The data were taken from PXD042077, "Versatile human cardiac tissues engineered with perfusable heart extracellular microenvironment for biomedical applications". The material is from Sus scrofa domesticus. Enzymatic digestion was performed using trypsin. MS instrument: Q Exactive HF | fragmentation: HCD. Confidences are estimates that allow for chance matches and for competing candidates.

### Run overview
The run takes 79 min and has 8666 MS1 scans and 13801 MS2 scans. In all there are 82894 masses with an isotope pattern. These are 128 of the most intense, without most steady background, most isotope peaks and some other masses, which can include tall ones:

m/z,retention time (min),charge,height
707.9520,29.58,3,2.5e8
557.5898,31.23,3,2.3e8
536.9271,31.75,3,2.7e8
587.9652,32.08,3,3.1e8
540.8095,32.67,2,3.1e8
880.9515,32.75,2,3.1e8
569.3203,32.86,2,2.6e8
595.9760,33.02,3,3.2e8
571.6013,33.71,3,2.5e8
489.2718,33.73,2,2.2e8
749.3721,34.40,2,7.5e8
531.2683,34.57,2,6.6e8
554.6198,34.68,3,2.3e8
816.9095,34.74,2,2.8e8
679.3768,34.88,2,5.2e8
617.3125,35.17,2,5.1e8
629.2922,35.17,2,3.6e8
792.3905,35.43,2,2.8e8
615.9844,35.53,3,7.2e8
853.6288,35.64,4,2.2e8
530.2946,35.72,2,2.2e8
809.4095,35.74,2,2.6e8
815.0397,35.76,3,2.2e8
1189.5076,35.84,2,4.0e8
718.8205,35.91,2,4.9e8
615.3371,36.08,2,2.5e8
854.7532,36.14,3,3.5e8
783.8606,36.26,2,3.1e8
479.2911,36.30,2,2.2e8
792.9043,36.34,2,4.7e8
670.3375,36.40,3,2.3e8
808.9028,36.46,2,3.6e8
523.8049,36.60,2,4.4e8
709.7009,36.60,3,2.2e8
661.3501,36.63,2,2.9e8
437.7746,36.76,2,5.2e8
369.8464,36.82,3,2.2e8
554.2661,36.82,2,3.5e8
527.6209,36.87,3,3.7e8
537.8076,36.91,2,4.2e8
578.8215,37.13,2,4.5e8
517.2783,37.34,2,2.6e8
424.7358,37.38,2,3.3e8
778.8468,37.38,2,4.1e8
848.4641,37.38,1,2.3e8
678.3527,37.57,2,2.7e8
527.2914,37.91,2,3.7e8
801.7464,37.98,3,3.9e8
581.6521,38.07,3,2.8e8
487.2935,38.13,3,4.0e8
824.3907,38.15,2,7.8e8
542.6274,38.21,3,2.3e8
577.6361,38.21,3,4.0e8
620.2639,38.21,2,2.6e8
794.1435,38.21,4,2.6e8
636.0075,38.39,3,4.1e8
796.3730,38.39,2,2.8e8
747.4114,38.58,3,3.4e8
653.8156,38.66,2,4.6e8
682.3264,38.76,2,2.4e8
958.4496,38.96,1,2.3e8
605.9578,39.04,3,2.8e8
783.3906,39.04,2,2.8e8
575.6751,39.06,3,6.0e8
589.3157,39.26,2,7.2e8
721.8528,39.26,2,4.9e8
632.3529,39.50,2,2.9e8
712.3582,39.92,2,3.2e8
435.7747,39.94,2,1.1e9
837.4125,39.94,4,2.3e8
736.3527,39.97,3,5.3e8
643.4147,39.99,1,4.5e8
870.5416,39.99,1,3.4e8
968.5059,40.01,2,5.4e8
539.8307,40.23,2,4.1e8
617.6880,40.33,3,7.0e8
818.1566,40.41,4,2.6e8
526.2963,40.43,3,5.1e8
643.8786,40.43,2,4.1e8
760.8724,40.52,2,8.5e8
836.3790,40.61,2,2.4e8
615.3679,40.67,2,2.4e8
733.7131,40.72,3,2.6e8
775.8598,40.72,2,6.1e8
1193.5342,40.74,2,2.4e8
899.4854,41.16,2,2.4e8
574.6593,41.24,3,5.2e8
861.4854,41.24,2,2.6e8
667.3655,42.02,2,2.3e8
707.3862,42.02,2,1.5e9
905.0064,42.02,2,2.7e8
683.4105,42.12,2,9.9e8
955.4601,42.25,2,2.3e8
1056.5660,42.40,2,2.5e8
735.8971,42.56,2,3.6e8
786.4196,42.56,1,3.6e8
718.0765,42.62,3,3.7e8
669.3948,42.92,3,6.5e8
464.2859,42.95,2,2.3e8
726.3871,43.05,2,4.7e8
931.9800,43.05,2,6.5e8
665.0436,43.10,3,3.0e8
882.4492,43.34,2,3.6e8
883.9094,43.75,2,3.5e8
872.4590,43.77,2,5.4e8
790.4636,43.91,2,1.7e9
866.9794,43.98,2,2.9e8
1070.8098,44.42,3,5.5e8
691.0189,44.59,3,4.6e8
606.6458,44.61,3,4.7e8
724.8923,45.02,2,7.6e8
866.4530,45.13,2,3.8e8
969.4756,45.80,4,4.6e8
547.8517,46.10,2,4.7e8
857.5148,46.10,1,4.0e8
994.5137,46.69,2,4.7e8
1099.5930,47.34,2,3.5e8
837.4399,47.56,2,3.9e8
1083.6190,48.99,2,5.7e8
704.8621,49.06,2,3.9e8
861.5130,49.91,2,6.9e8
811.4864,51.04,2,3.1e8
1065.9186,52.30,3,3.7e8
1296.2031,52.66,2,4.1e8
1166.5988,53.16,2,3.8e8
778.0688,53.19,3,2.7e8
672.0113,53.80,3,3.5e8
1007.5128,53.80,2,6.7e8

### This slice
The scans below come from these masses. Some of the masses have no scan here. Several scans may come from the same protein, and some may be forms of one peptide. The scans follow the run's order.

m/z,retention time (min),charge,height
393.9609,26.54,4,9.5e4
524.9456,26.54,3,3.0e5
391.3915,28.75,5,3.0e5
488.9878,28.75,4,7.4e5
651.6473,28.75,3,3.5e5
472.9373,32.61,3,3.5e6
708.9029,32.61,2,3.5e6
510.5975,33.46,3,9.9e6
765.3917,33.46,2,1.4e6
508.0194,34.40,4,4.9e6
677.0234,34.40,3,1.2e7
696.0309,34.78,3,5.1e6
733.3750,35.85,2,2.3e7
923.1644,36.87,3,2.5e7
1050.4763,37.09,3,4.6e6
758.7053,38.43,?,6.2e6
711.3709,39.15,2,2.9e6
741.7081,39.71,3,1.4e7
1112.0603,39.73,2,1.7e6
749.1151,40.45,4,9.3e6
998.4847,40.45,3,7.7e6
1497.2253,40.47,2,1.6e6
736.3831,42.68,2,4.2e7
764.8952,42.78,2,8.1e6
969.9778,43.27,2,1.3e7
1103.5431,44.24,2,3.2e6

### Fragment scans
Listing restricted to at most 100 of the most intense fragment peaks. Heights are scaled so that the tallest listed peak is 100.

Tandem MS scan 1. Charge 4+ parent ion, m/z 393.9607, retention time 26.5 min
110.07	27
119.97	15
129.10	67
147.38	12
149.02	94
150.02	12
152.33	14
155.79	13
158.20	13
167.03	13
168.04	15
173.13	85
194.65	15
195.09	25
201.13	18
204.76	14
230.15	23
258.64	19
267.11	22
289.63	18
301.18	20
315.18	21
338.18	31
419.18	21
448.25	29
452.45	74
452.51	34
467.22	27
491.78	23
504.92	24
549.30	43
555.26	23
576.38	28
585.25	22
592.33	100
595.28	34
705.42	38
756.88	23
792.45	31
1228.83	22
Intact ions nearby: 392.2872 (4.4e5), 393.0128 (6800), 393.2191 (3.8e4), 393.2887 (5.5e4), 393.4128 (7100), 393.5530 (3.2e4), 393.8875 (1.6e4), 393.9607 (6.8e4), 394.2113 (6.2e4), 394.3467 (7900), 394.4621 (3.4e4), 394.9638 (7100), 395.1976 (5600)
Ion assignments:
* 592.33 = y5
* 705.42 = y6 +I
* 792.45 = y7 +S
* 201.13 = b2 +SI
* 338.18 = b3 +H
* 467.22 = b4 +E
* 595.28 = b5 +Q
* 129.10 = y1-H2O
* 289.63 = b5-NH3++
* 173.13 = a2
* 110.07 = Imm-H
First choice: SIHEQVSSISETKK
Assignment confidence: firm
Competing matches: none in contention
Source protein: Titin (A0A8D0P1X1)

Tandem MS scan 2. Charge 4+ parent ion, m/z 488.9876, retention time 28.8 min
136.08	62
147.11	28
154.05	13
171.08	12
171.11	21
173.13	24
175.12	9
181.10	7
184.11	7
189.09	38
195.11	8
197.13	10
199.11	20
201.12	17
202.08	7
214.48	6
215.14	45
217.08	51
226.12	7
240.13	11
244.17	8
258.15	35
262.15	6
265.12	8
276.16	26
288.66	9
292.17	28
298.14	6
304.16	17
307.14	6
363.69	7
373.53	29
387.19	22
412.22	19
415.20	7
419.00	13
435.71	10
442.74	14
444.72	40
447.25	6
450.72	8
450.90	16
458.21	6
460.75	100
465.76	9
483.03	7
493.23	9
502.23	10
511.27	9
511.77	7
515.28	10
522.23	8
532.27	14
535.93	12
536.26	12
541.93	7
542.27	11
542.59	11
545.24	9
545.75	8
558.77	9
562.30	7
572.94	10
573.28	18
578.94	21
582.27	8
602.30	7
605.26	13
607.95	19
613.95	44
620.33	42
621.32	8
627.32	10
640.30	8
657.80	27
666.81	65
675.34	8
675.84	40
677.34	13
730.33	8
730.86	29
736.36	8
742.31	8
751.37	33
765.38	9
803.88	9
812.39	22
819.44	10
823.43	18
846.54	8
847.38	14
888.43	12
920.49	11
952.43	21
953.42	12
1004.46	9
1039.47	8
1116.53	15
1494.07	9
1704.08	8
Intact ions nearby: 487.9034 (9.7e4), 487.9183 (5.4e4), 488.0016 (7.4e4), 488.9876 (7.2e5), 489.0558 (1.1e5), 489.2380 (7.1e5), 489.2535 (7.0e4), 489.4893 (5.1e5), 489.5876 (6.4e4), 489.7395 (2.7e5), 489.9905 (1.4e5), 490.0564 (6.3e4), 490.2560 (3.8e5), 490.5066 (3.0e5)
Ion assignments:
* 147.11 = y1 +K
* 276.16 = y2 +E
* 620.33 = y5 +SKE
* 751.37 = y6 +M
* 888.43 = y7 +H
* 444.72 = y7++
* 502.23 = y8++ +D
* 1116.53 = y9 +L
* 558.77 = y9++
* 666.81 = y11++ +SE
* 730.86 = y12++ +K
* 812.39 = y13++ +Y
* 541.93 = y13+++
* 613.95 = y15+++ +SE
* 201.12 = b2 +LS
* 493.23 = b4 +EY
* 621.32 = b5 +K
* 258.15 = y2-H2O
* 387.19 = y3-H2O
* 515.28 = y4-H2O
* 435.71 = y7-H2O++
* 657.80 = y11-H2O++
* 803.88 = y13-NH3++
* 173.13 = a2
* 136.08 = Imm-Y
* 542.27 = y13+++ M+1
First choice: LSEYKSELDHMSKEEK
Assignment confidence: firm
Competing matches: none in contention
Source protein: Titin (A0A8D0P1X1)

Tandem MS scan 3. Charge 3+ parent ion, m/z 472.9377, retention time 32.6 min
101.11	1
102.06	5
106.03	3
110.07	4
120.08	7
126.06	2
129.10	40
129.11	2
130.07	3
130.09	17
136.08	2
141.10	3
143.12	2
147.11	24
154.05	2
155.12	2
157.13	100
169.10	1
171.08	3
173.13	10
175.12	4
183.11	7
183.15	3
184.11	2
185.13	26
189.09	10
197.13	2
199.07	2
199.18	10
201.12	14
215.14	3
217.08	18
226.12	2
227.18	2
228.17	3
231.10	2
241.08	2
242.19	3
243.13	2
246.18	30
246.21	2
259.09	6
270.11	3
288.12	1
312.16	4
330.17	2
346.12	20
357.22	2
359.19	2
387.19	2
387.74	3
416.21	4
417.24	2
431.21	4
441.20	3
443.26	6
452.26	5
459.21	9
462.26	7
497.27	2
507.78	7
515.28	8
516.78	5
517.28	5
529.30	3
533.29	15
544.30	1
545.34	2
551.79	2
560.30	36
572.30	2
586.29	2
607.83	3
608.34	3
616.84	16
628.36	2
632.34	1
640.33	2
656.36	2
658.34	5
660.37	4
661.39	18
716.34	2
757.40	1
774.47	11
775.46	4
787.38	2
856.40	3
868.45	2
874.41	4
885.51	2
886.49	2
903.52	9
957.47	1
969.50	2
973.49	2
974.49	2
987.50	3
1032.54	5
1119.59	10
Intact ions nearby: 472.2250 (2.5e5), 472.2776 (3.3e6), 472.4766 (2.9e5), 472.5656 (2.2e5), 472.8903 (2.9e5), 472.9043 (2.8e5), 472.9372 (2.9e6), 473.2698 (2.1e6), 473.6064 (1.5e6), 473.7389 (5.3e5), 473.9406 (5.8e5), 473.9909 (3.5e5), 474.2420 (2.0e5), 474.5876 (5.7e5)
Ion assignments:
* 147.11 = y1 +K
* 246.18 = y2 +V
* 462.26 = y4 +SE
* 533.29 = y5 +A
* 661.39 = y6 +K
* 774.47 = y7 +I
* 387.74 = y7++
* 903.52 = y8 +E
* 452.26 = y8++
* 516.78 = y9++ +E
* 1119.59 = y10 +S
* 560.30 = y10++
* 616.84 = y11++ +I
* 185.13 = b2 +AL
* 129.10 = y1-H2O
* 130.09 = y1-NH3
* 228.17 = y2-H2O
* 357.22 = y3-H2O
* 515.28 = y5-H2O
* 885.51 = y8-H2O
* 886.49 = y8-NH3
* 443.26 = y8-H2O++
* 507.78 = y9-H2O++
* 607.83 = y11-H2O++
* 157.13 = a2
* 173.13 = int. IS-CO
* 183.11 = int. IS-H2O
* 189.09 = int. SE-CO
* 199.07 = int. SE-H2O
* 199.18 = int. LI-CO
* 201.12 = int. IS
* 215.14 = int. EI-CO
* 217.08 = int. SE
* 227.18 = int. LI
* 231.10 = int. EE-CO
* 241.08 = int. EE-H2O
* 242.19 = int. IK
* 243.13 = int. EI
* 259.09 = int. EE
* 270.11 = int. ASE-H2O
* 288.12 = int. ASE
* 312.16 = int. ISE-H2O
* 330.17 = int. ISE
* 346.12 = int. SEE
* 387.19 = int. ASEV
* 416.21 = int. KASE
* 459.21 = int. ISEE
* 101.11 = Imm-K
* 102.06 = Imm-E
* 517.28 = y9++ M+1
* 608.34 = y11-H2O++ M+1
First choice: ALISEEIKASEVK
Assignment confidence: firm
Competing matches: none in contention
Source protein: Titin (A0A8D0P1X1)

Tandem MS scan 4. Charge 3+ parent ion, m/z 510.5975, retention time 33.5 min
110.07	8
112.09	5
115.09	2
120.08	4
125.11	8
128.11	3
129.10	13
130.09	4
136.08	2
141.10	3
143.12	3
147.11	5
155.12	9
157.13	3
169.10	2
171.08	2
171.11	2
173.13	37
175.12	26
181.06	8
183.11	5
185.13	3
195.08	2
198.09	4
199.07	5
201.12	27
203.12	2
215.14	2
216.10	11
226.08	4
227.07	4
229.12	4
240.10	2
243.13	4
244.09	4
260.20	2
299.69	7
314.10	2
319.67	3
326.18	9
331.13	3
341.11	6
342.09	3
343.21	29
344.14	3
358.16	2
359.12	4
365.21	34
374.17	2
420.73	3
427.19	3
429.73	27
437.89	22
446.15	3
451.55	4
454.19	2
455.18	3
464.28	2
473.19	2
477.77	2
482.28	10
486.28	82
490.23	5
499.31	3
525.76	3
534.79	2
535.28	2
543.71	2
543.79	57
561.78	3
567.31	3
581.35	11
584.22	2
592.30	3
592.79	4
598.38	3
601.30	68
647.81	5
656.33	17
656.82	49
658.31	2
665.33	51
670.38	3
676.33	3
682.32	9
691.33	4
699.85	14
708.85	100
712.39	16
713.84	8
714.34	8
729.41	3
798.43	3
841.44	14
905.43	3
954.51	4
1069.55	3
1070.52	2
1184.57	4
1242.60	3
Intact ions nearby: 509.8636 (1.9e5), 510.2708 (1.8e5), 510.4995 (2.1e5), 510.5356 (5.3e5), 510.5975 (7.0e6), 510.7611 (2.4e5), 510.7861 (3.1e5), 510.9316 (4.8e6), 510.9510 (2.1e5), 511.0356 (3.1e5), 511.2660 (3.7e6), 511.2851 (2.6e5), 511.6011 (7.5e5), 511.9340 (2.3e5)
Ion assignments:
* 175.12 = y1 +R
* 343.21 = y3 +PA
* 499.31 = y4 +R
* 598.38 = y5 +V
* 299.69 = y5++
* 365.21 = y6++ +M
* 429.73 = y7++ +E
* 486.28 = y8++ +L
* 543.79 = y9++ +D
* 601.30 = y10++ +D
* 665.33 = y11++ +Q
* 708.85 = y12++ +S
* 201.12 = b2 +LS
* 326.18 = y3-NH3
* 482.28 = y4-NH3
* 581.35 = y5-NH3
* 712.39 = y6-NH3
* 841.44 = y7-NH3
* 420.73 = y7-H2O++
* 477.77 = y8-NH3++
* 1069.55 = y9-NH3
* 534.79 = y9-H2O++
* 535.28 = y9-NH3++
* 1184.57 = y10-NH3
* 592.30 = y10-H2O++
* 592.79 = y10-NH3++
* 656.33 = y11-H2O++
* 656.82 = y11-NH3++
* 699.85 = y12-H2O++
* 183.11 = b2-H2O
* 427.19 = b4-NH3
* 173.13 = a2
* 141.10 = int. PA-CO
* 169.10 = int. PA
* 198.09 = int. SQ-H2O
* 215.14 = int. LE-CO
* 216.10 = int. SQ
* 229.12 = int. DL
* 243.13 = int. LE
* 244.09 = int. QD
* 331.13 = int. SQD
* 344.14 = int. DDL
* 358.16 = int. DLE
* 359.12 = int. QDD
* 374.17 = int. LEM
* 446.15 = int. SQDD
* 473.19 = int. DDLE
* 112.09 = Imm-R-NH3
First choice: LSQDDLEMVRPAR
Assignment confidence: firm
Competing matches: none in contention
Source protein: Titin (A0A8D0P1X1)

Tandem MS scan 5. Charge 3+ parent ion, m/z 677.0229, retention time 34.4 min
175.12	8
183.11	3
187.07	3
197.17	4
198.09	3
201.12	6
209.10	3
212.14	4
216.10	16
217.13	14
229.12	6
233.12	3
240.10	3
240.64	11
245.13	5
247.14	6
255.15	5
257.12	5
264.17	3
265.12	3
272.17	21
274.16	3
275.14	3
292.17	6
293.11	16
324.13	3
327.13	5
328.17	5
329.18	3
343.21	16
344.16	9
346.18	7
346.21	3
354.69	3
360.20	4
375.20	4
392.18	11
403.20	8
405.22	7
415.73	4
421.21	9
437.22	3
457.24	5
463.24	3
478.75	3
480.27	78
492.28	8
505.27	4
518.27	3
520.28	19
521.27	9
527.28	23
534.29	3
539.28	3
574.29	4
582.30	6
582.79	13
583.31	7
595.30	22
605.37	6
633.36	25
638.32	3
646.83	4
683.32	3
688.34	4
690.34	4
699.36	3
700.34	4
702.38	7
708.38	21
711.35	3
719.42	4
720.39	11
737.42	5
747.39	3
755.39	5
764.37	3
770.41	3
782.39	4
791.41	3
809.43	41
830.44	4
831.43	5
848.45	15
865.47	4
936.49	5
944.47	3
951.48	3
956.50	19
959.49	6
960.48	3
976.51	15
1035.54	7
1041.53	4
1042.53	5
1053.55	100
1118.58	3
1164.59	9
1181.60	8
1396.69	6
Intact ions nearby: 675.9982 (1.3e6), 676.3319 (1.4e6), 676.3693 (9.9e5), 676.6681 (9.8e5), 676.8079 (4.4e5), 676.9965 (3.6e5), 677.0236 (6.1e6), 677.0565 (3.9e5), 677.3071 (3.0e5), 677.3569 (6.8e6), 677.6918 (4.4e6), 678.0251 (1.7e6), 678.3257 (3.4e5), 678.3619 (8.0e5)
Ion assignments:
* 175.12 = y1 +R
* 272.17 = y2 +P
* 343.21 = y3 +A
* 480.27 = y4 +H
* 240.64 = y4++
* 595.30 = y5 +D
* 708.38 = y6 +L
* 354.69 = y6++
* 809.43 = y7 +T
* 405.22 = y7++
* 956.50 = y8 +F
* 478.75 = y8++
* 1053.55 = y9 +P
* 527.28 = y9++
* 1181.60 = y10 +Q
* 1396.69 = y12 +SQ
* 755.39 = y13++ +L
* 292.17 = b2 +KY
* 421.21 = b3 +E
* 520.28 = b4 +V
* 633.36 = b5 +L
* 720.39 = b6 +S
* 848.45 = b7 +Q
* 976.51 = b8 +Q
* 255.15 = y2-NH3
* 463.24 = y4-NH3
* 346.18 = y6-NH3++
* 1035.54 = y9-H2O
* 518.27 = y9-H2O++
* 1164.59 = y10-NH3
* 582.30 = y10-H2O++
* 582.79 = y10-NH3++
* 646.83 = y11-NH3++
* 690.34 = y12-NH3++
* 274.16 = b2-H2O
* 275.14 = b2-NH3
* 403.20 = b3-H2O
* 702.38 = b6-H2O
* 830.44 = b7-H2O
* 831.43 = b7-NH3
* 415.73 = b7-H2O++
* 959.49 = b8-NH3
* 264.17 = a2
* 492.28 = a4
* 605.37 = a5
* 183.11 = int. LS-H2O
* 198.09 = int. SQ-H2O
* 201.12 = int. LS
* 209.10 = int. HA
* 216.10 = int. SQ
* 217.13 = int. PF-CO
* 229.12 = int. EV
* 245.13 = int. PF
* 257.12 = int. QQ
* 265.12 = int. YE-CO
* 293.11 = int. YE
* 324.13 = int. DHA
* 329.18 = int. LSQ
* 344.16 = int. SQQ
* 392.18 = int. YEV
* 437.22 = int. LDHA
* 457.24 = int. LSQQ
* 505.27 = int. YEVL
* 574.29 = int. PFTLD
* 711.35 = int. PFTLDH
First choice: KYEVLSQQPFTLDHAPR
Assignment confidence: firm
Competing matches: none in contention
Source protein: Titin (A0A8D0P1X1)

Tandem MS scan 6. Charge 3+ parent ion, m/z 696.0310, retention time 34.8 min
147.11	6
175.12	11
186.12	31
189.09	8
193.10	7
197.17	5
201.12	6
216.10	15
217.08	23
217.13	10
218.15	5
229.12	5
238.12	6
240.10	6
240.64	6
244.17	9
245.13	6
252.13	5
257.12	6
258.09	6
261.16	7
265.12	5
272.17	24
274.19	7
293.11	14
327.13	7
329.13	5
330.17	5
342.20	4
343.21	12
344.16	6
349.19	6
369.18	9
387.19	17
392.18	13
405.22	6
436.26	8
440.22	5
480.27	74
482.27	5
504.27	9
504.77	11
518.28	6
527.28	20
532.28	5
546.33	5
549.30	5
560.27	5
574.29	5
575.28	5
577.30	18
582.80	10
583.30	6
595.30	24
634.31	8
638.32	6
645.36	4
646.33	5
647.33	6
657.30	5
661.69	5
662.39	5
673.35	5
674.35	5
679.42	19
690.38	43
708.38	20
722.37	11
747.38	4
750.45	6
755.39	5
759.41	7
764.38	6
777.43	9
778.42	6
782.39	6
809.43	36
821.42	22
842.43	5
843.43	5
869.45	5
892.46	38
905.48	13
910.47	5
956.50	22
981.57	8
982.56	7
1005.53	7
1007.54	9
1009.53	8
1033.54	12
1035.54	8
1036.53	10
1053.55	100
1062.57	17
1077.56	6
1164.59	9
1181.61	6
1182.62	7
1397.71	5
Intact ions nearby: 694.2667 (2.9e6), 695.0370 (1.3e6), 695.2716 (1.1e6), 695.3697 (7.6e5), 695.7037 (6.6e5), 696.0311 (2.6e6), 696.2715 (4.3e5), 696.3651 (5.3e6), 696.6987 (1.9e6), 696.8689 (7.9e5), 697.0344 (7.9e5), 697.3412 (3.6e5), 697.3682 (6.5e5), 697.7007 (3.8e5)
Compared with scan 5, this peptide measures about 57.02 Da heavier. Shared peaks include scan 5's y6, y7, y7++, y8, y9, y9++, y10 and y13++. Shifted by that mass: that scan's b2 to 349.19, b4 to 577.30, b5 to 690.38, b6 to 777.43, b7 to 905.48.
Ion assignments:
* 175.12 = y1 +R
* 272.17 = y2 +P
* 343.21 = y3 +A
* 480.27 = y4 +H
* 240.64 = y4++
* 595.30 = y5 +D
* 708.38 = y6 +L
* 809.43 = y7 +T
* 405.22 = y7++
* 956.50 = y8 +F
* 1053.55 = y9 +P
* 527.28 = y9++
* 1181.61 = y10 +Q
* 755.39 = y13++ +LSQ
* 869.45 = y15++ +EV
* 186.12 = b1 +[Carbamidomethyl]-K
* 349.19 = b2 +Y
* 577.30 = b4 +EV
* 690.38 = b5 +L
* 777.43 = b6 +S
* 905.48 = b7 +Q
* 1033.54 = b8 +Q
* 1035.54 = y9-H2O
* 1036.53 = y9-NH3
* 518.28 = y9-H2O++
* 1164.59 = y10-NH3
* 582.80 = y10-NH3++
* 646.33 = y11-H2O++
* 560.27 = b4-NH3
* 673.35 = b5-NH3
* 759.41 = b6-H2O
* 549.30 = a4
* 662.39 = a5
* 1005.53 = a8
* 201.12 = int. LS
* 216.10 = int. SQ
* 217.13 = int. PF-CO
* 229.12 = int. EV
* 245.13 = int. PF
* 257.12 = int. QQ
* 265.12 = int. YE-CO
* 293.11 = int. YE
* 330.17 = int. TLD
* 342.20 = int. EVL
* 344.16 = int. SQQ
* 392.18 = int. YEV
* 574.29 = int. PFTLD
* 1182.62 = y10 M+1
First choice: [Carbamidomethyl]-KYEVLSQQPFTLDHAPR
Assignment confidence: good
Competing matches: none in contention
Source protein: Titin (A0A8D0P1X1)

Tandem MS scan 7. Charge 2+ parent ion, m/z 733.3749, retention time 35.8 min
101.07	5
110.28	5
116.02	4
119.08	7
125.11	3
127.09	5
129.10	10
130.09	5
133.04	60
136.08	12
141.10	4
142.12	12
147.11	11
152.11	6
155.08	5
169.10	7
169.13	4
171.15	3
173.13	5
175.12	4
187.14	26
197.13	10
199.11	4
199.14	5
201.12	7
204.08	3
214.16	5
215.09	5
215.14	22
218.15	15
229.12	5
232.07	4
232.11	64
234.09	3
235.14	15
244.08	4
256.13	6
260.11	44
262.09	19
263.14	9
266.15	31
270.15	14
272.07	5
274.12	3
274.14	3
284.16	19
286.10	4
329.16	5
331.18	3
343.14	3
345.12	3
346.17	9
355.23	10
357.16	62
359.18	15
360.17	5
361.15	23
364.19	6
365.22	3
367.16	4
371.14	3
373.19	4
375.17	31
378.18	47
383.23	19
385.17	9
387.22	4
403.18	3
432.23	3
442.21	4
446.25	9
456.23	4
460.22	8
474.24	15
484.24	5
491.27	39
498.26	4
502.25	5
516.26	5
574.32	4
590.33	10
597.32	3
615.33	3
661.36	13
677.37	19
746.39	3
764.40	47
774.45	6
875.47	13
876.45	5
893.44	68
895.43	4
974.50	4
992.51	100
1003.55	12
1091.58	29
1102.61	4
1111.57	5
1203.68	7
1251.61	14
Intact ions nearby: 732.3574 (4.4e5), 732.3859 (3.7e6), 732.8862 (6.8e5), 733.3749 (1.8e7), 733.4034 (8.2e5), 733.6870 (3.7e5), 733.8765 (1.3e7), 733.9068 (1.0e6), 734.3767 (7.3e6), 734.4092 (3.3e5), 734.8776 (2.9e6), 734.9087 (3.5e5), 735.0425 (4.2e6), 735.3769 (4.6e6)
Ion assignments:
* 147.11 = y1 +K
* 218.15 = y2 +A
* 378.18 = y3 +C[Carbamidomethyl]
* 491.27 = y4 +L
* 590.33 = y5 +V
* 677.37 = y6 +S
* 764.40 = y7 +S
* 893.44 = y8 +E
* 992.51 = y9 +V
* 1091.58 = y10 +V
* 1251.61 = y11 +C[Carbamidomethyl]
* 215.14 = b2 +LT
* 375.17 = b3 +C[Carbamidomethyl]
* 474.24 = b4 +V
* 129.10 = y1-H2O
* 130.09 = y1-NH3
* 201.12 = y2-NH3
* 360.17 = y3-H2O
* 361.15 = y3-NH3
* 746.39 = y7-H2O
* 974.50 = y9-H2O
* 197.13 = b2-H2O
* 357.16 = b3-H2O
* 456.23 = b4-H2O
* 187.14 = a2
* 446.25 = a4
* 171.15 = int. VV-CO
* 199.14 = int. VV
* 204.08 = int. C[Carbamidomethyl]A-CO
* 229.12 = int. VE
* 232.07 = int. C[Carbamidomethyl]A
* 232.11 = int. C[Carbamidomethyl]V-CO
* 234.09 = int. TC[Carbamidomethyl]-CO
* 244.08 = int. TC[Carbamidomethyl]-H2O
* 260.11 = int. C[Carbamidomethyl]V
* 262.09 = int. TC[Carbamidomethyl]
* 359.18 = int. C[Carbamidomethyl]VV
* 373.19 = int. VLC[Carbamidomethyl]
* 387.22 = int. SSVL
* 403.18 = int. VESS
* 460.22 = int. TC[Carbamidomethyl]VV
* 133.04 = Imm-C(cam)
First choice: LTC[Carbamidomethyl]VVESSVLC[Carbamidomethyl]AK
Assignment confidence: firm
Competing matches: none in contention
Source protein: Titin (A0A8D0P1X1)

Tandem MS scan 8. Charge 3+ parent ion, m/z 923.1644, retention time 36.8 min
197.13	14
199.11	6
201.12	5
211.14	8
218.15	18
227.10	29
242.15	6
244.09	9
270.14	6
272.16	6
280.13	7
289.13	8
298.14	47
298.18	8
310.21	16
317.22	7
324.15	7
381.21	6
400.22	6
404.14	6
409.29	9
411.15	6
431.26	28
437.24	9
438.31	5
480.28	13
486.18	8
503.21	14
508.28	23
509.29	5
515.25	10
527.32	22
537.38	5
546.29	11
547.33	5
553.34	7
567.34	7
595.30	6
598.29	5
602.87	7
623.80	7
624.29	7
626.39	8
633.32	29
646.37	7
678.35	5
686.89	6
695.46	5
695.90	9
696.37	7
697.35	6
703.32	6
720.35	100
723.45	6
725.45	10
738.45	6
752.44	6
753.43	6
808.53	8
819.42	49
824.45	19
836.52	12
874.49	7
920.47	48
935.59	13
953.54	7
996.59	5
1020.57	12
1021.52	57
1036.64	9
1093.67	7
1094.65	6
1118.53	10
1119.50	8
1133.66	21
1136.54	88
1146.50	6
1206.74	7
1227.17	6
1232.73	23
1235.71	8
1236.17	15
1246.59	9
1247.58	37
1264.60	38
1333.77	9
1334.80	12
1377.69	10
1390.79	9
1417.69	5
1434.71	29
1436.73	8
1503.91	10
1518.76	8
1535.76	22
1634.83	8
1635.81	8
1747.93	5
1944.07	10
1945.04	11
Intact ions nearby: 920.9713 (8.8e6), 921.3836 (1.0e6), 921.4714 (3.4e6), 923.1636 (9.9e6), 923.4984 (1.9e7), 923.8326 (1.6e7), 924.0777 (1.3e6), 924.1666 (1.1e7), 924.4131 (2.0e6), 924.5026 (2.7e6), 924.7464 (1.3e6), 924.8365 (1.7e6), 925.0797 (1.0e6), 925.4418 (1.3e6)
Ion assignments:
* 218.15 = y2 +AK
* 317.22 = y3 +V
* 431.26 = y4 +N
* 546.29 = y5 +D
* 633.32 = y6 +S
* 720.35 = y7 +S
* 819.42 = y8 +V
* 920.47 = y9 +T
* 1021.52 = y10 +T
* 1136.54 = y11 +D
* 1264.60 = y12 +Q
* 1377.69 = y13 +L
* 1434.71 = y14 +G
* 1535.76 = y15 +T
* 1634.83 = y16 +V
* 298.14 = b3 +APE
* 508.28 = b5 +PI
* 595.30 = b6 +S
* 824.45 = b8 +TK
* 1020.57 = b10 +PV
* 1133.66 = b11 +I
* 1232.73 = b12 +V
* 1333.77 = b13 +T
* 1390.79 = b14 +G
* 695.90 = b14++
* 752.44 = b15++ +L
* 201.12 = y2-NH3
* 703.32 = y7-NH3
* 1118.53 = y11-H2O
* 1246.59 = y12-H2O
* 1247.58 = y12-NH3
* 623.80 = y12-H2O++
* 624.29 = y12-NH3++
* 1417.69 = y14-NH3
* 1227.17 = y24-NH3++
* 280.13 = b3-H2O
* 678.35 = b7-H2O
* 686.89 = b14-H2O++
* 270.14 = a3
* 480.28 = a5
* 197.13 = int. PV
* 199.11 = int. PE-CO
* 211.14 = int. PI
* 227.10 = int. PE
* 242.15 = int. LQ
* 244.09 = int. QD
* 272.16 = int. TGL
* 298.18 = int. PIS
* 310.21 = int. PVI
* 324.15 = int. PEP
* 404.14 = int. SSDN
* 437.24 = int. PEPI
* 438.31 = int. KPVI
* 527.32 = int. PISTK
First choice: APEPISTKPVIVTGLQDTTVSSDNVAK
Assignment confidence: firm
Competing matches: none in contention
Source protein: Titin (A0A8D0P1X1)

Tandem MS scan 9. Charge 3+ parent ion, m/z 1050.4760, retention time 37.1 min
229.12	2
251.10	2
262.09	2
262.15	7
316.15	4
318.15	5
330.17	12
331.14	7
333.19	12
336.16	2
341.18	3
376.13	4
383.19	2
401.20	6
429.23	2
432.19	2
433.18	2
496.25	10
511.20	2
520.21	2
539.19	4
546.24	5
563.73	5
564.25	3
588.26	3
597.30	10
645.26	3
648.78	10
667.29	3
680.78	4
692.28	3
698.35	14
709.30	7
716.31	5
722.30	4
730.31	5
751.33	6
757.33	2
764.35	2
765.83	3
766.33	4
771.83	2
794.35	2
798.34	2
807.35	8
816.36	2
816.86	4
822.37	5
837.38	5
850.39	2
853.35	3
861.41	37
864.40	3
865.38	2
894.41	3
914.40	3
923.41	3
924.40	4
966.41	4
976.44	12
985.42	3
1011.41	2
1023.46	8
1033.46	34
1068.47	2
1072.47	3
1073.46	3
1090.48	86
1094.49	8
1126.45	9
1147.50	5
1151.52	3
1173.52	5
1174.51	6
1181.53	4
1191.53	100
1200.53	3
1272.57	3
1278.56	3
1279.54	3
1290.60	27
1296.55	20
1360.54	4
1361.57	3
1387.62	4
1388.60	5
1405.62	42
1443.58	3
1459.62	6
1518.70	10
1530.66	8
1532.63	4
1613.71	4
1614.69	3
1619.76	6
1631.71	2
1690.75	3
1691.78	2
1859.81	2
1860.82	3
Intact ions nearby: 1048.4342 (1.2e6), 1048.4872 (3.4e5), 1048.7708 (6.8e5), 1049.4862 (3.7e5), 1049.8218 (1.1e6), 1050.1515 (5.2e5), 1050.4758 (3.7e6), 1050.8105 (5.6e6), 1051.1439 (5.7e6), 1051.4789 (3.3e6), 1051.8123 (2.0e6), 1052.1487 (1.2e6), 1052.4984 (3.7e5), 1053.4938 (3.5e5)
Ion assignments:
* 262.15 = y2 +SR
* 333.19 = y3 +A
* 496.25 = y4 +Y
* 597.30 = y5 +T
* 698.35 = y6 +T
* 861.41 = y7 +Y
* 976.44 = y8 +D
* 1033.46 = y9 +G
* 1090.48 = y10 +G
* 1191.53 = y11 +T
* 1290.60 = y12 +V
* 1405.62 = y13 +D
* 1518.70 = y14 +L
* 1619.76 = y15 +T
* 331.14 = b3 +AVC[Carbamidomethyl]
* 432.19 = b4 +T
* 546.24 = b5 +N
* 709.30 = b6 +Y
* 894.41 = b8 +KG
* 1023.46 = b9 +E
* 1094.49 = b10 +A
* 1181.53 = b11 +S
* 1296.55 = b12 +D
* 648.78 = b12++
* 1459.62 = b13 +Y
* 730.31 = b13++
* 1530.66 = b14 +A
* 765.83 = b14++
* 1631.71 = b15 +T
* 816.36 = b15++
* 1859.81 = b17 +LD
* 1072.47 = y10-H2O
* 1073.46 = y10-NH3
* 1173.52 = y11-H2O
* 1174.51 = y11-NH3
* 1387.62 = y13-H2O
* 1388.60 = y13-NH3
* 692.28 = b6-NH3
* 1279.54 = b12-NH3
* 807.35 = b15-H2O++
* 229.12 = int. LD
* 262.09 = int. C[Carbamidomethyl]T
* 316.15 = int. DVT
* 318.15 = int. YAT-H2O
* 330.17 = int. TLD
* 336.16 = int. YAT
* 376.13 = int. C[Carbamidomethyl]TN
* 401.20 = int. ATLD
* 429.23 = int. TLDV
* 539.19 = int. C[Carbamidomethyl]TNY
* 816.86 = b15++ M+1
* 1860.82 = b17 M+1
First choice: AVC[Carbamidomethyl]TNYKGEASDYATLDVTGGDYTTYASR
Assignment confidence: firm
Competing matches: none in contention
Source protein: Titin (A0A8D0P1X1)

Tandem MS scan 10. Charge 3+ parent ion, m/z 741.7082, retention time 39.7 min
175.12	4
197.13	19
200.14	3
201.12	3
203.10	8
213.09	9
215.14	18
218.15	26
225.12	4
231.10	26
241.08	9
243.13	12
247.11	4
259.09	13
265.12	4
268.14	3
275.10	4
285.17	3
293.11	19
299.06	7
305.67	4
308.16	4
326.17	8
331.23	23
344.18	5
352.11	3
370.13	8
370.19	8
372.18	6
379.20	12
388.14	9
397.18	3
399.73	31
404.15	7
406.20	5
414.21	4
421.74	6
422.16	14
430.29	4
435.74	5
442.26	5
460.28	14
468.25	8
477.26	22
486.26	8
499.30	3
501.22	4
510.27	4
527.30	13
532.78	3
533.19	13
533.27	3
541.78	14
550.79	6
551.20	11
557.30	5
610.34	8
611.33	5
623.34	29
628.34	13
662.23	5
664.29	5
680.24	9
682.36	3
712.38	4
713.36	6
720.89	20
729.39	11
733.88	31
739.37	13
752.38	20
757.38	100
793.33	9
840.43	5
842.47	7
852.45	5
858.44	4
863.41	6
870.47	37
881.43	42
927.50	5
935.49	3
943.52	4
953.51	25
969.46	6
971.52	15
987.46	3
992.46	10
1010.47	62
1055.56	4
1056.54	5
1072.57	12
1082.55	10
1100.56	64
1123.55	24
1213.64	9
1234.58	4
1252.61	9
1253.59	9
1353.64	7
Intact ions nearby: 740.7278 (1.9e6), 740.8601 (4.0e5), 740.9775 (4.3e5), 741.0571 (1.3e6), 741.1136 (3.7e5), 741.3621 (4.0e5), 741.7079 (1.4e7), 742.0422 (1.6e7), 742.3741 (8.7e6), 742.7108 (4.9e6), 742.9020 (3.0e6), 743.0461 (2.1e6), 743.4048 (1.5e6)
Ion assignments:
* 218.15 = y2 +AK
* 331.23 = y3 +I
* 460.28 = y4 +E
* 623.34 = y5 +Y
* 752.38 = y6 +E
* 881.43 = y7 +E
* 1010.47 = y8 +E
* 1123.55 = y9 +I
* 1252.61 = y10 +E
* 1353.64 = y11 +T
* 285.17 = b2 +QR
* 414.21 = b3 +E
* 527.30 = b4 +I
* 628.34 = b5 +T
* 757.38 = b6 +E
* 379.20 = b6++
* 870.47 = b7 +I
* 435.74 = b7++
* 971.52 = b8 +T
* 486.26 = b8++
* 1100.56 = b9 +E
* 550.79 = b9++
* 1213.64 = b10 +I
* 200.14 = y2-H2O
* 201.12 = y2-NH3
* 442.26 = y4-H2O
* 863.41 = y7-H2O
* 992.46 = y8-H2O
* 1234.58 = y10-H2O
* 268.14 = b2-NH3
* 397.18 = b3-NH3
* 510.27 = b4-NH3
* 610.34 = b5-H2O
* 305.67 = b5-H2O++
* 739.37 = b6-H2O
* 370.19 = b6-H2O++
* 852.45 = b7-H2O
* 953.51 = b8-H2O
* 477.26 = b8-H2O++
* 1082.55 = b9-H2O
* 541.78 = b9-H2O++
* 499.30 = a4
* 729.39 = a6
* 842.47 = a7
* 943.52 = a8
* 1072.57 = a9
* 197.13 = int. IT-H2O
* 203.10 = int. TE-CO
* 213.09 = int. TE-H2O
* 215.14 = int. IT
* 225.12 = int. EI-H2O
* 231.10 = int. TE
* 241.08 = int. EE-H2O
* 243.13 = int. EI
* 259.09 = int. EE
* 265.12 = int. EY-CO
* 275.10 = int. EY-H2O
* 293.11 = int. EY
* 326.17 = int. EIT-H2O
* 344.18 = int. EIT
* 370.13 = int. EEE-H2O
* 372.18 = int. EIE
* 388.14 = int. EEE
* 404.15 = int. EEY-H2O
* 406.20 = int. YEI
* 422.16 = int. EEY
* 501.22 = int. EIEE
* 551.20 = int. EEEY
First choice: QREITEITEIEEEYEIAK
Assignment confidence: firm
Competing matches: none in contention
Source protein: Titin (A0A8D0P1X1)

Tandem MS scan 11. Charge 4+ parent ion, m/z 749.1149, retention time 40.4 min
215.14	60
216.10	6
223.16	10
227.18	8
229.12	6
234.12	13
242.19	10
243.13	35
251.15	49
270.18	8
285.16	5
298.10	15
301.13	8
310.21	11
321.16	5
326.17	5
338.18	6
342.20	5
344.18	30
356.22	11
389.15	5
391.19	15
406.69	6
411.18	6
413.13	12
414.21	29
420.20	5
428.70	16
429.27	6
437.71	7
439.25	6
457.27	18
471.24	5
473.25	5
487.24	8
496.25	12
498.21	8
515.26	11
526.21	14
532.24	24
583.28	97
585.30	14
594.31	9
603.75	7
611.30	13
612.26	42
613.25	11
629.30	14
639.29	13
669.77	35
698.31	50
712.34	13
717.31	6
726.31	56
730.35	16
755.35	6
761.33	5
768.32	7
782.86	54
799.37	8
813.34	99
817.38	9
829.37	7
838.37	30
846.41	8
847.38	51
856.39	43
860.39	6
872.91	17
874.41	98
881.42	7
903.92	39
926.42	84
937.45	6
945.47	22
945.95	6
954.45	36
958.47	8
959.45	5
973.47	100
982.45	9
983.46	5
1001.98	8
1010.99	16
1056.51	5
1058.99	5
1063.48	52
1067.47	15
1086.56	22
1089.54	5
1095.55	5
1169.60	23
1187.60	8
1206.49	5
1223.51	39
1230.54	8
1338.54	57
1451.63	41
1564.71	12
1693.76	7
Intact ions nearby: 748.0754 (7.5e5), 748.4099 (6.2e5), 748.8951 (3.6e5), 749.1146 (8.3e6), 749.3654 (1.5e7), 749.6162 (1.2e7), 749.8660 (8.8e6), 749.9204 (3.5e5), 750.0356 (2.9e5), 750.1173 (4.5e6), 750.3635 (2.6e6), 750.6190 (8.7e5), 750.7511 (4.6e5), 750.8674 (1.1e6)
Ion assignments:
* 338.18 = y2 +YR
* 496.25 = y4 +GT
* 583.28 = y5 +S
* 698.31 = y6 +D
* 813.34 = y7 +D
* 926.42 = y8 +I
* 1063.48 = y9 +H
* 532.24 = y9++
* 1223.51 = y10 +C[Carbamidomethyl]
* 612.26 = y10++
* 1338.54 = y11 +D
* 669.77 = y11++
* 1451.63 = y12 +L
* 726.31 = y12++
* 1564.71 = y13 +I
* 782.86 = y13++
* 1693.76 = y14 +E
* 847.38 = y14++
* 903.92 = y15++ +L
* 954.45 = y16++ +T
* 1010.99 = y17++ +L
* 251.15 = b2 +IH
* 414.21 = b3 +Y
* 515.26 = b4 +T
* 629.30 = b5 +N
* 730.35 = b6 +T
* 817.38 = b7 +S
* 874.41 = b8 +G
* 437.71 = b8++
* 973.47 = b9 +V
* 487.24 = b9++
* 1086.56 = b10 +L
* 1187.60 = b11 +T
* 594.31 = b11++
* 321.16 = y2-NH3
* 1206.49 = y10-NH3
* 603.75 = y10-NH3++
* 717.31 = y12-H2O++
* 838.37 = y14-H2O++
* 1001.98 = y17-H2O++
* 611.30 = b5-H2O
* 712.34 = b6-H2O
* 799.37 = b7-H2O
* 856.39 = b8-H2O
* 428.70 = b8-H2O++
* 1169.60 = b11-H2O
* 585.30 = b11-H2O++
* 223.16 = a2
* 846.41 = a8
* 215.14 = int. LT
* 216.10 = int. TN
* 227.18 = int. IL
* 229.12 = int. LD
* 243.13 = int. LE
* 270.18 = int. GVL
* 298.10 = int. C[Carbamidomethyl]H
* 301.13 = int. HY
* 326.17 = int. TLE-H2O
* 342.20 = int. ILD
* 344.18 = int. TLE
* 356.22 = int. LEI
* 389.15 = int. LDC[Carbamidomethyl]
* 411.18 = int. C[Carbamidomethyl]HI
* 413.13 = int. DC[Carbamidomethyl]H
* 457.27 = int. LTLE
* 471.24 = int. EILD
* 526.21 = int. LDC[Carbamidomethyl]H
First choice: IHYTNTSGVLTLEILDC[Carbamidomethyl]HIDDSGTYR
Assignment confidence: firm
Competing matches: none in contention
Source protein: Titin (A0A8D0P1X1)

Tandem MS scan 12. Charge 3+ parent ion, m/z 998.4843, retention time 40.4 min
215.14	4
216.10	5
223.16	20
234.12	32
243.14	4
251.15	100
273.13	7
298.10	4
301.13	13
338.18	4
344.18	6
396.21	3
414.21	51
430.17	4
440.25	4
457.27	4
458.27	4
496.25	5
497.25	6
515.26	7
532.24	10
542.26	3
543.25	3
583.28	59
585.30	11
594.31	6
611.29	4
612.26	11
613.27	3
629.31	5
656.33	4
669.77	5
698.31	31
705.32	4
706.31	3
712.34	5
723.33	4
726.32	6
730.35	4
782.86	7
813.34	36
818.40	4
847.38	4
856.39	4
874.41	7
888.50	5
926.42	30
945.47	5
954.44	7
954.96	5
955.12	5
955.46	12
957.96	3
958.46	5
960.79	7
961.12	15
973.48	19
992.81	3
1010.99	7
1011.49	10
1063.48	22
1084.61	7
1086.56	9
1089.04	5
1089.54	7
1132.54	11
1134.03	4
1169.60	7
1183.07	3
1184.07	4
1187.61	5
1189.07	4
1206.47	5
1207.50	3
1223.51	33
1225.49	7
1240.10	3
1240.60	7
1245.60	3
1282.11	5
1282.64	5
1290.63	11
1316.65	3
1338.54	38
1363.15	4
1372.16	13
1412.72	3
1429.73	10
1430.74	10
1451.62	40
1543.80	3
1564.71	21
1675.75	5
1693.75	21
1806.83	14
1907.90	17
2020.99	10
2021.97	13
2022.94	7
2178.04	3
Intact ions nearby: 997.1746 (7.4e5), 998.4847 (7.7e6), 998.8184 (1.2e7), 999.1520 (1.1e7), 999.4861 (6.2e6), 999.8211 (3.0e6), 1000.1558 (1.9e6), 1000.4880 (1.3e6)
The same neutral mass as scan 11, at another charge and at about the same time. Recurring here: that scan's y12, y12++, y13, y13++, y14, y14++, y16++ and y17++.
Ion assignments:
* 338.18 = y2 +YR
* 496.25 = y4 +GT
* 583.28 = y5 +S
* 698.31 = y6 +D
* 813.34 = y7 +D
* 926.42 = y8 +I
* 1063.48 = y9 +H
* 532.24 = y9++
* 1223.51 = y10 +C[Carbamidomethyl]
* 612.26 = y10++
* 1338.54 = y11 +D
* 669.77 = y11++
* 1451.62 = y12 +L
* 726.32 = y12++
* 1564.71 = y13 +I
* 782.86 = y13++
* 1693.75 = y14 +E
* 847.38 = y14++
* 1806.83 = y15 +L
* 1907.90 = y16 +T
* 954.44 = y16++
* 1010.99 = y17++ +L
* 1089.04 = y19++ +GV
* 1183.07 = y21++ +TS
* 1240.10 = y22++ +N
* 1290.63 = y23++ +T
* 1372.16 = y24++ +Y
* 960.79 = y25+++ +H
* 251.15 = b2 +IH
* 414.21 = b3 +Y
* 515.26 = b4 +T
* 629.31 = b5 +N
* 730.35 = b6 +T
* 874.41 = b8 +SG
* 973.48 = b9 +V
* 1086.56 = b10 +L
* 1187.61 = b11 +T
* 594.31 = b11++
* 1429.73 = b13 +LE
* 1675.75 = y14-H2O
* 1282.11 = y23-NH3++
* 1363.15 = y24-H2O++
* 396.21 = b3-H2O
* 497.25 = b4-H2O
* 611.29 = b5-H2O
* 712.34 = b6-H2O
* 856.39 = b8-H2O
* 955.46 = b9-H2O
* 1169.60 = b11-H2O
* 585.30 = b11-H2O++
* 1240.60 = b22-H2O++
* 223.16 = a2
* 945.47 = a9
* 992.81 = precursor-NH3+++
* 215.14 = int. LT
* 216.10 = int. TN
* 243.14 = int. LE
* 273.13 = int. HY-CO
* 298.10 = int. C[Carbamidomethyl]H
* 301.13 = int. HY
* 344.18 = int. TLE
* 457.27 = int. LTLE
* 961.12 = y25+++ M+1
* 1011.49 = y17++ M+1
* 1089.54 = y19++ M+1
* 1430.74 = b13 M+1
First choice: IHYTNTSGVLTLEILDC[Carbamidomethyl]HIDDSGTYR
Assignment confidence: firm
Competing matches: none in contention
Source protein: Titin (A0A8D0P1X1)

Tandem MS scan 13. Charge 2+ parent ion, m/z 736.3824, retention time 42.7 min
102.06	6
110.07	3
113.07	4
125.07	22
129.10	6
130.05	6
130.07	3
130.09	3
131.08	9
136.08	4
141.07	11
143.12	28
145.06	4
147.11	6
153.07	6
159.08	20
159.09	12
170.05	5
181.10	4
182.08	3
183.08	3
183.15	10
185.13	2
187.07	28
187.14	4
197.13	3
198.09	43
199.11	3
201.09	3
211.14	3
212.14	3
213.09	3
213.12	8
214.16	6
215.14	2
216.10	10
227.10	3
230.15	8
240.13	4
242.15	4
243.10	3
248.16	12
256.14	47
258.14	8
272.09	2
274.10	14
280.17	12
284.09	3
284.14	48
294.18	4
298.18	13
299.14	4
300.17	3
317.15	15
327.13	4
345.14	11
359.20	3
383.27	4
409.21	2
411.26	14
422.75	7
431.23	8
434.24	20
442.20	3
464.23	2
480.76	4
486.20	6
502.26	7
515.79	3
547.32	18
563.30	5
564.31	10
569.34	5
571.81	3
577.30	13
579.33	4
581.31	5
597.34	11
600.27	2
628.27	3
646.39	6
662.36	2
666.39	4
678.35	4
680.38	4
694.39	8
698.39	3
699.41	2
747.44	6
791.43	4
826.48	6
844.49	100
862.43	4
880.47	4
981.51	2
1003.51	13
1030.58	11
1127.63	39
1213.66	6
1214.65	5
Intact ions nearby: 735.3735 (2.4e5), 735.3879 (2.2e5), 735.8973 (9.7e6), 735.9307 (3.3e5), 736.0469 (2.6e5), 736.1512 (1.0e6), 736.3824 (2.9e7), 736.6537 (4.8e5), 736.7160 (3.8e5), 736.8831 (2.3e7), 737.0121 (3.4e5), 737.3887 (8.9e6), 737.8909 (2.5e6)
Ion assignments:
* 147.11 = y1 +K
* 248.16 = y2 +T
* 434.24 = y3 +W
* 547.32 = y4 +L
* 646.39 = y5 +V
* 747.44 = y6 +T
* 844.49 = y7 +P
* 422.75 = y7++
* 1030.58 = y8 +W
* 515.79 = y8++
* 1127.63 = y9 +P
* 564.31 = y9++
* 159.08 = b2 +AS
* 216.10 = b3 +G
* 345.14 = b4 +E
* 628.27 = b6 +PW
* 129.10 = y1-H2O
* 130.09 = y1-NH3
* 230.15 = y2-H2O
* 826.48 = y7-H2O
* 141.07 = b2-H2O
* 198.09 = b3-H2O
* 327.13 = b4-H2O
* 131.08 = a2
* 317.15 = a4
* 600.27 = a6
* 145.06 = int. SG
* 181.10 = int. PT-H2O
* 187.07 = int. GE
* 199.11 = int. PT
* 227.10 = int. EP
* 256.14 = int. PW-CO
* 274.10 = int. SGE
* 280.17 = int. PTV-H2O
* 284.14 = int. PW
* 298.18 = int. PTV
* 300.17 = int. LW
* 411.26 = int. PTVL
* 581.31 = int. PWPTV
* 597.34 = int. PTVLW
* 694.39 = int. PWPTVL
* 698.39 = int. PTVLWT
* 102.06 = Imm-E
* 159.09 = Imm-W
First choice: ASGEPWPTVLWTK
Assignment confidence: firm
Competing matches: none in contention
Source protein: Titin (A0A8D0P1X1)

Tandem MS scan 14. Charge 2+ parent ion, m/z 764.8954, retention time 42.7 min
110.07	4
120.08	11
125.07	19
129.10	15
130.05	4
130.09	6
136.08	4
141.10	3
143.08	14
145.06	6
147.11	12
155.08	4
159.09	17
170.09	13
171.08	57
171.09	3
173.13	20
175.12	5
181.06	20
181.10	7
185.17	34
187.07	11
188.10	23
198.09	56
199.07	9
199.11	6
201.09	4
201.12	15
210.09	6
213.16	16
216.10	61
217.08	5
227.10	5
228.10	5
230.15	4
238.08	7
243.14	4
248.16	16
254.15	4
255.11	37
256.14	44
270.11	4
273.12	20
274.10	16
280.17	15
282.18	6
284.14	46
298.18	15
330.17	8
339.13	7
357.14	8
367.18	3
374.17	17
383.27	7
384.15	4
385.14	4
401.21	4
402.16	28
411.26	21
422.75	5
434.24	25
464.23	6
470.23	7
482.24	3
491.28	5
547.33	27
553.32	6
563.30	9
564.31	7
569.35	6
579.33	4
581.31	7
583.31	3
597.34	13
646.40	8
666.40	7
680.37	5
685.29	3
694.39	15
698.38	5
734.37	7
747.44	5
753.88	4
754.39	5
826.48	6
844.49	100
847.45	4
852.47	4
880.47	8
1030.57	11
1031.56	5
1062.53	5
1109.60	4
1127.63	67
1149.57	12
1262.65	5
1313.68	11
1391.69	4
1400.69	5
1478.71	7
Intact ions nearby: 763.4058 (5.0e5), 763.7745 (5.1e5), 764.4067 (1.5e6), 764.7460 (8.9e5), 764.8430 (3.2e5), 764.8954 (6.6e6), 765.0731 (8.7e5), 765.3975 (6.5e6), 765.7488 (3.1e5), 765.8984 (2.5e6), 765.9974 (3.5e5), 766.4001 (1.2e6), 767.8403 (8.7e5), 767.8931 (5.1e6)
Relative to scan 13, the neutral mass is about 57.03 Da heavier. The peaks in common include that scan's y3, y4, y5, y6, y7, y7++, y8 and y9. Shifted by that mass: scan 13's b2 to 216.10, b3 to 273.12, b4 to 402.16, b6 to 685.29.
Ion assignments:
* 147.11 = y1 +K
* 248.16 = y2 +T
* 434.24 = y3 +W
* 547.33 = y4 +L
* 646.40 = y5 +V
* 747.44 = y6 +T
* 844.49 = y7 +P
* 422.75 = y7++
* 1030.57 = y8 +W
* 1127.63 = y9 +P
* 1313.68 = y11 +GE
* 216.10 = b2 +[Carbamidomethyl]-AS
* 273.12 = b3 +G
* 402.16 = b4 +E
* 685.29 = b6 +PW
* 129.10 = y1-H2O
* 130.09 = y1-NH3
* 230.15 = y2-H2O
* 826.48 = y7-H2O
* 198.09 = b2-H2O
* 255.11 = b3-H2O
* 384.15 = b4-H2O
* 188.10 = a2
* 374.17 = a4
* 145.06 = int. SG
* 173.13 = int. TV-CO
* 181.10 = int. PT-H2O
* 185.17 = int. VL-CO
* 187.07 = int. GE
* 199.11 = int. PT
* 201.12 = int. TV
* 213.16 = int. VL
* 227.10 = int. EP
* 256.14 = int. PW-CO
* 274.10 = int. SGE
* 280.17 = int. PTV-H2O
* 284.14 = int. PW
* 298.18 = int. PTV
* 411.26 = int. PTVL
* 482.24 = int. PWPT
* 581.31 = int. PWPTV
* 597.34 = int. PTVLW
* 694.39 = int. PWPTVL
* 159.09 = Imm-W
First choice: [Carbamidomethyl]-ASGEPWPTVLWTK
Assignment confidence: fair
Competing matches: none in contention
Source protein: Titin (A0A8D0P1X1), if the peptide is right

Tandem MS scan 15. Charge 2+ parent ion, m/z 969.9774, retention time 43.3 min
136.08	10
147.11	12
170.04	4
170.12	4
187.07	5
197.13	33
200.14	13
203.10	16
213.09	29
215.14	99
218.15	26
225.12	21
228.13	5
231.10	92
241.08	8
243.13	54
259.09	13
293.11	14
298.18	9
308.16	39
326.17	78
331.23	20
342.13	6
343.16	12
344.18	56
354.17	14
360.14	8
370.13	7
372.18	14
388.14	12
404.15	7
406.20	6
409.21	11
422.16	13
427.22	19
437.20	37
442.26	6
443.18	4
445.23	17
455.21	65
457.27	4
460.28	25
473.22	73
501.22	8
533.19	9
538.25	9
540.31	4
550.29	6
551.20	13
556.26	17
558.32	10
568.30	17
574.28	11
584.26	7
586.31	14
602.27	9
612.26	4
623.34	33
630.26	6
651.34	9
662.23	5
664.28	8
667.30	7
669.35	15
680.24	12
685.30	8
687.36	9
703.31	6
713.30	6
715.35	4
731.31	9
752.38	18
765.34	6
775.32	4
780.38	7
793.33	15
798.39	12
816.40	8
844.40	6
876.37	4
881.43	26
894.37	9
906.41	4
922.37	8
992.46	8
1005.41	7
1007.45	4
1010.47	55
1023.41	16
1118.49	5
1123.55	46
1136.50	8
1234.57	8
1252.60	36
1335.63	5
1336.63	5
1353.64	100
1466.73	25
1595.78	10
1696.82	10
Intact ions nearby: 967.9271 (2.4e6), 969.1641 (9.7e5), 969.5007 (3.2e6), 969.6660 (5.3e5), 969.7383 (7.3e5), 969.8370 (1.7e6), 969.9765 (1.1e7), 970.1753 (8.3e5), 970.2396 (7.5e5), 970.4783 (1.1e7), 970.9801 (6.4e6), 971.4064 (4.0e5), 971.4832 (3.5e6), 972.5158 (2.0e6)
Compared with scan 10, the neutral mass is about 284.16 Da lighter. Recurring here: scan 10's y4, y5, y6, y7, y8, y9, y10 and y11. Shifted by that mass: that scan's b4 to 243.13 (b2 here), b5 to 344.18 (b3 here), b6 to 473.22 (b4 here), b7 to 586.31 (b5 here), b8 to 687.36 (b6 here).
Ion assignments:
* 147.11 = y1 +K
* 218.15 = y2 +A
* 331.23 = y3 +I
* 460.28 = y4 +E
* 623.34 = y5 +Y
* 752.38 = y6 +E
* 881.43 = y7 +E
* 1010.47 = y8 +E
* 1123.55 = y9 +I
* 1252.60 = y10 +E
* 1353.64 = y11 +T
* 1466.73 = y12 +I
* 1595.78 = y13 +E
* 798.39 = y13++
* 1696.82 = y14 +T
* 243.13 = b2 +EI
* 344.18 = b3 +T
* 473.22 = b4 +E
* 586.31 = b5 +I
* 687.36 = b6 +T
* 816.40 = b7 +E
* 200.14 = y2-H2O
* 442.26 = y4-H2O
* 992.46 = y8-H2O
* 1335.63 = y11-H2O
* 225.12 = b2-H2O
* 326.17 = b3-H2O
* 455.21 = b4-H2O
* 568.30 = b5-H2O
* 669.35 = b6-H2O
* 215.14 = a2
* 445.23 = a4
* 558.32 = a5
* 203.10 = int. TE-CO
* 213.09 = int. TE-H2O
* 231.10 = int. TE
* 241.08 = int. EE-H2O
* 259.09 = int. EE
* 293.11 = int. EY
* 354.17 = int. EIE-H2O
* 370.13 = int. EEE-H2O
* 372.18 = int. EIE
* 388.14 = int. EEE
* 404.15 = int. EEY-H2O
* 406.20 = int. YEI
* 422.16 = int. EEY
* 457.27 = int. ITEI
* 501.22 = int. EIEE
* 551.20 = int. EEEY
* 136.08 = Imm-Y
* 1336.63 = y11-H2O M+1
First choice: EITEITEIEEEYEIAK
Assignment confidence: firm
Competing matches: none in contention
Source protein: Titin (A0A8D0P1X1)

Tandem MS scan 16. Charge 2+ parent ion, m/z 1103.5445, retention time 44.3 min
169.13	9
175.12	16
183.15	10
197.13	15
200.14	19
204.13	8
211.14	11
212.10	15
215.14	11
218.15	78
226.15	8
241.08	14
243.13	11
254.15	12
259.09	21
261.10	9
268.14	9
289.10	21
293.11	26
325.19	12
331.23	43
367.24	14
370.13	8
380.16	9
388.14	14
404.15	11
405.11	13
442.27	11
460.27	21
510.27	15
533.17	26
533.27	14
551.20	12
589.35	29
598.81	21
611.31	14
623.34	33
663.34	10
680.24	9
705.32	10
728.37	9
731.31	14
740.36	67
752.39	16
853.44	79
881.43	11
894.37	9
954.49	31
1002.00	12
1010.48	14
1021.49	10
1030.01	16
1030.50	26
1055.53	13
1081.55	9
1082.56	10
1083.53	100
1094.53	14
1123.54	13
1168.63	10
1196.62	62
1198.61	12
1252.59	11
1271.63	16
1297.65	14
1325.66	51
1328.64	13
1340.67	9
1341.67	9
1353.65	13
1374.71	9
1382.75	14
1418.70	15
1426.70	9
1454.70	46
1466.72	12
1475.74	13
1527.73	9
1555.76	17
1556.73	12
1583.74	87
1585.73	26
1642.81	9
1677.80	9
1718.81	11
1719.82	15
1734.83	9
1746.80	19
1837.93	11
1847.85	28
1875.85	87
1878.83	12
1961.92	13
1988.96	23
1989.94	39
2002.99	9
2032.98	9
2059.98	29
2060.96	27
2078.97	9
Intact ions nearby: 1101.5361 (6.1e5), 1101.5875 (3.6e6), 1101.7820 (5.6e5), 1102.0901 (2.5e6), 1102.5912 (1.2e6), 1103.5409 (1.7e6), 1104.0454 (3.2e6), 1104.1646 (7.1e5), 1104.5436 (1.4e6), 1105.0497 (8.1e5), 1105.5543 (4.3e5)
Compared with scan 10, the neutral mass is about 17.03 Da lighter. Recurring here: that scan's y4, y5, y6, y7, y8, y9, y10 and y11. Shifted by that mass: that scan's b2 to 268.14, b4 to 510.27, b5 to 611.31, b6 to 740.36, b7 to 853.44.
Ion assignments:
* 218.15 = y2 +AK
* 331.23 = y3 +I
* 460.27 = y4 +E
* 623.34 = y5 +Y
* 752.39 = y6 +E
* 881.43 = y7 +E
* 1010.48 = y8 +E
* 1123.54 = y9 +I
* 1252.59 = y10 +E
* 1353.65 = y11 +T
* 1466.72 = y12 +I
* 268.14 = b2 +[Gln->pyro-Glu]-QR
* 510.27 = b4 +EI
* 611.31 = b5 +T
* 740.36 = b6 +E
* 853.44 = b7 +I
* 954.49 = b8 +T
* 1083.53 = b9 +E
* 1196.62 = b10 +I
* 598.81 = b10++
* 1325.66 = b11 +E
* 663.34 = b11++
* 1454.70 = b12 +E
* 1583.74 = b13 +E
* 1746.80 = b14 +Y
* 1875.85 = b15 +E
* 1988.96 = b16 +I
* 2059.98 = b17 +A
* 1030.50 = b17++
* 200.14 = y2-H2O
* 442.27 = y4-H2O
* 380.16 = b3-NH3
* 533.27 = b9-H2O++
* 1021.49 = b17-H2O++
* 1055.53 = a9
* 1168.63 = a10
* 1426.70 = a12
* 1718.81 = a14
* 1094.53 = precursor-H2O++
* 197.13 = int. IT-H2O
* 215.14 = int. IT
* 241.08 = int. EE-H2O
* 243.13 = int. EI
* 259.09 = int. EE
* 293.11 = int. EY
* 370.13 = int. EEE-H2O
* 388.14 = int. EEE
* 551.20 = int. EEEY
* 1719.82 = a14 M+1
First choice: [Gln->pyro-Glu]-QREITEITEIEEEYEIAK
Assignment confidence: firm
Competing matches: none in contention
Source protein: Titin (A0A8D0P1X1)

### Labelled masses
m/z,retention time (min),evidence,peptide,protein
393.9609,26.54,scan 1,SIHEQVSSISETKK,Titin (A0A8D0P1X1)
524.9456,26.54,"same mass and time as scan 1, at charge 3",SIHEQVSSISETKK,Titin (A0A8D0P1X1)
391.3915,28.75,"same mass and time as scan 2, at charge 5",LSEYKSELDHMSKEEK,Titin (A0A8D0P1X1)
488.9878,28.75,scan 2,LSEYKSELDHMSKEEK,Titin (A0A8D0P1X1)
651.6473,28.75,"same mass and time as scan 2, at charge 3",LSEYKSELDHMSKEEK,Titin (A0A8D0P1X1)
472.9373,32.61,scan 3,ALISEEIKASEVK,Titin (A0A8D0P1X1)
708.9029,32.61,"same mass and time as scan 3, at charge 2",ALISEEIKASEVK,Titin (A0A8D0P1X1)
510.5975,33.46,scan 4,LSQDDLEMVRPAR,Titin (A0A8D0P1X1)
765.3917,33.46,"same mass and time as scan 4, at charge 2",LSQDDLEMVRPAR,Titin (A0A8D0P1X1)
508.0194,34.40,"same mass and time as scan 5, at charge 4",KYEVLSQQPFTLDHAPR,Titin (A0A8D0P1X1)
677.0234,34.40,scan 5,KYEVLSQQPFTLDHAPR,Titin (A0A8D0P1X1)
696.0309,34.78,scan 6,[Carbamidomethyl]-KYEVLSQQPFTLDHAPR,Titin (A0A8D0P1X1)
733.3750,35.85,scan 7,LTC[Carbamidomethyl]VVESSVLC[Carbamidomethyl]AK,Titin (A0A8D0P1X1)
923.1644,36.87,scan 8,APEPISTKPVIVTGLQDTTVSSDNVAK,Titin (A0A8D0P1X1)
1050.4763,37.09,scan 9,AVC[Carbamidomethyl]TNYKGEASDYATLDVTGGDYTTYASR,Titin (A0A8D0P1X1)
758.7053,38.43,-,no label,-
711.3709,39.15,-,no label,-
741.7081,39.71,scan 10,QREITEITEIEEEYEIAK,Titin (A0A8D0P1X1)
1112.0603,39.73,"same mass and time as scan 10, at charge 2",QREITEITEIEEEYEIAK,Titin (A0A8D0P1X1)
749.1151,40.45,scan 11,IHYTNTSGVLTLEILDC[Carbamidomethyl]HIDDSGTYR,Titin (A0A8D0P1X1)
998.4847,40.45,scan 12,IHYTNTSGVLTLEILDC[Carbamidomethyl]HIDDSGTYR,Titin (A0A8D0P1X1)
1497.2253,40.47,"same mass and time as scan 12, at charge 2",IHYTNTSGVLTLEILDC[Carbamidomethyl]HIDDSGTYR,Titin (A0A8D0P1X1)
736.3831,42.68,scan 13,ASGEPWPTVLWTK,Titin (A0A8D0P1X1)
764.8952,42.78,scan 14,[Carbamidomethyl]-ASGEPWPTVLWTK (uncertain),"Titin (A0A8D0P1X1), if the peptide is right"
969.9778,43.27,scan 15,EITEITEIEEEYEIAK,Titin (A0A8D0P1X1)
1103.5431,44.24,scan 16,[Gln->pyro-Glu]-QREITEITEIEEEYEIAK,Titin (A0A8D0P1X1)

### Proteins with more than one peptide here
- Scans 1, 2, 3, 4, 5, 6, 7, 8, 9, 10, 11, 12, 13, 15 and 16: 12 peptides of Titin (A0A8D0P1X1). These scans cover residues 25664-25676, 25823-25838, 25846-25863, 25967-25983, 26028-26082, 26345-26357, 26423-26436, 26454-26480, 26485-26497 and 26586-26598 of its 27034 residues. Scan 14 may belong here too.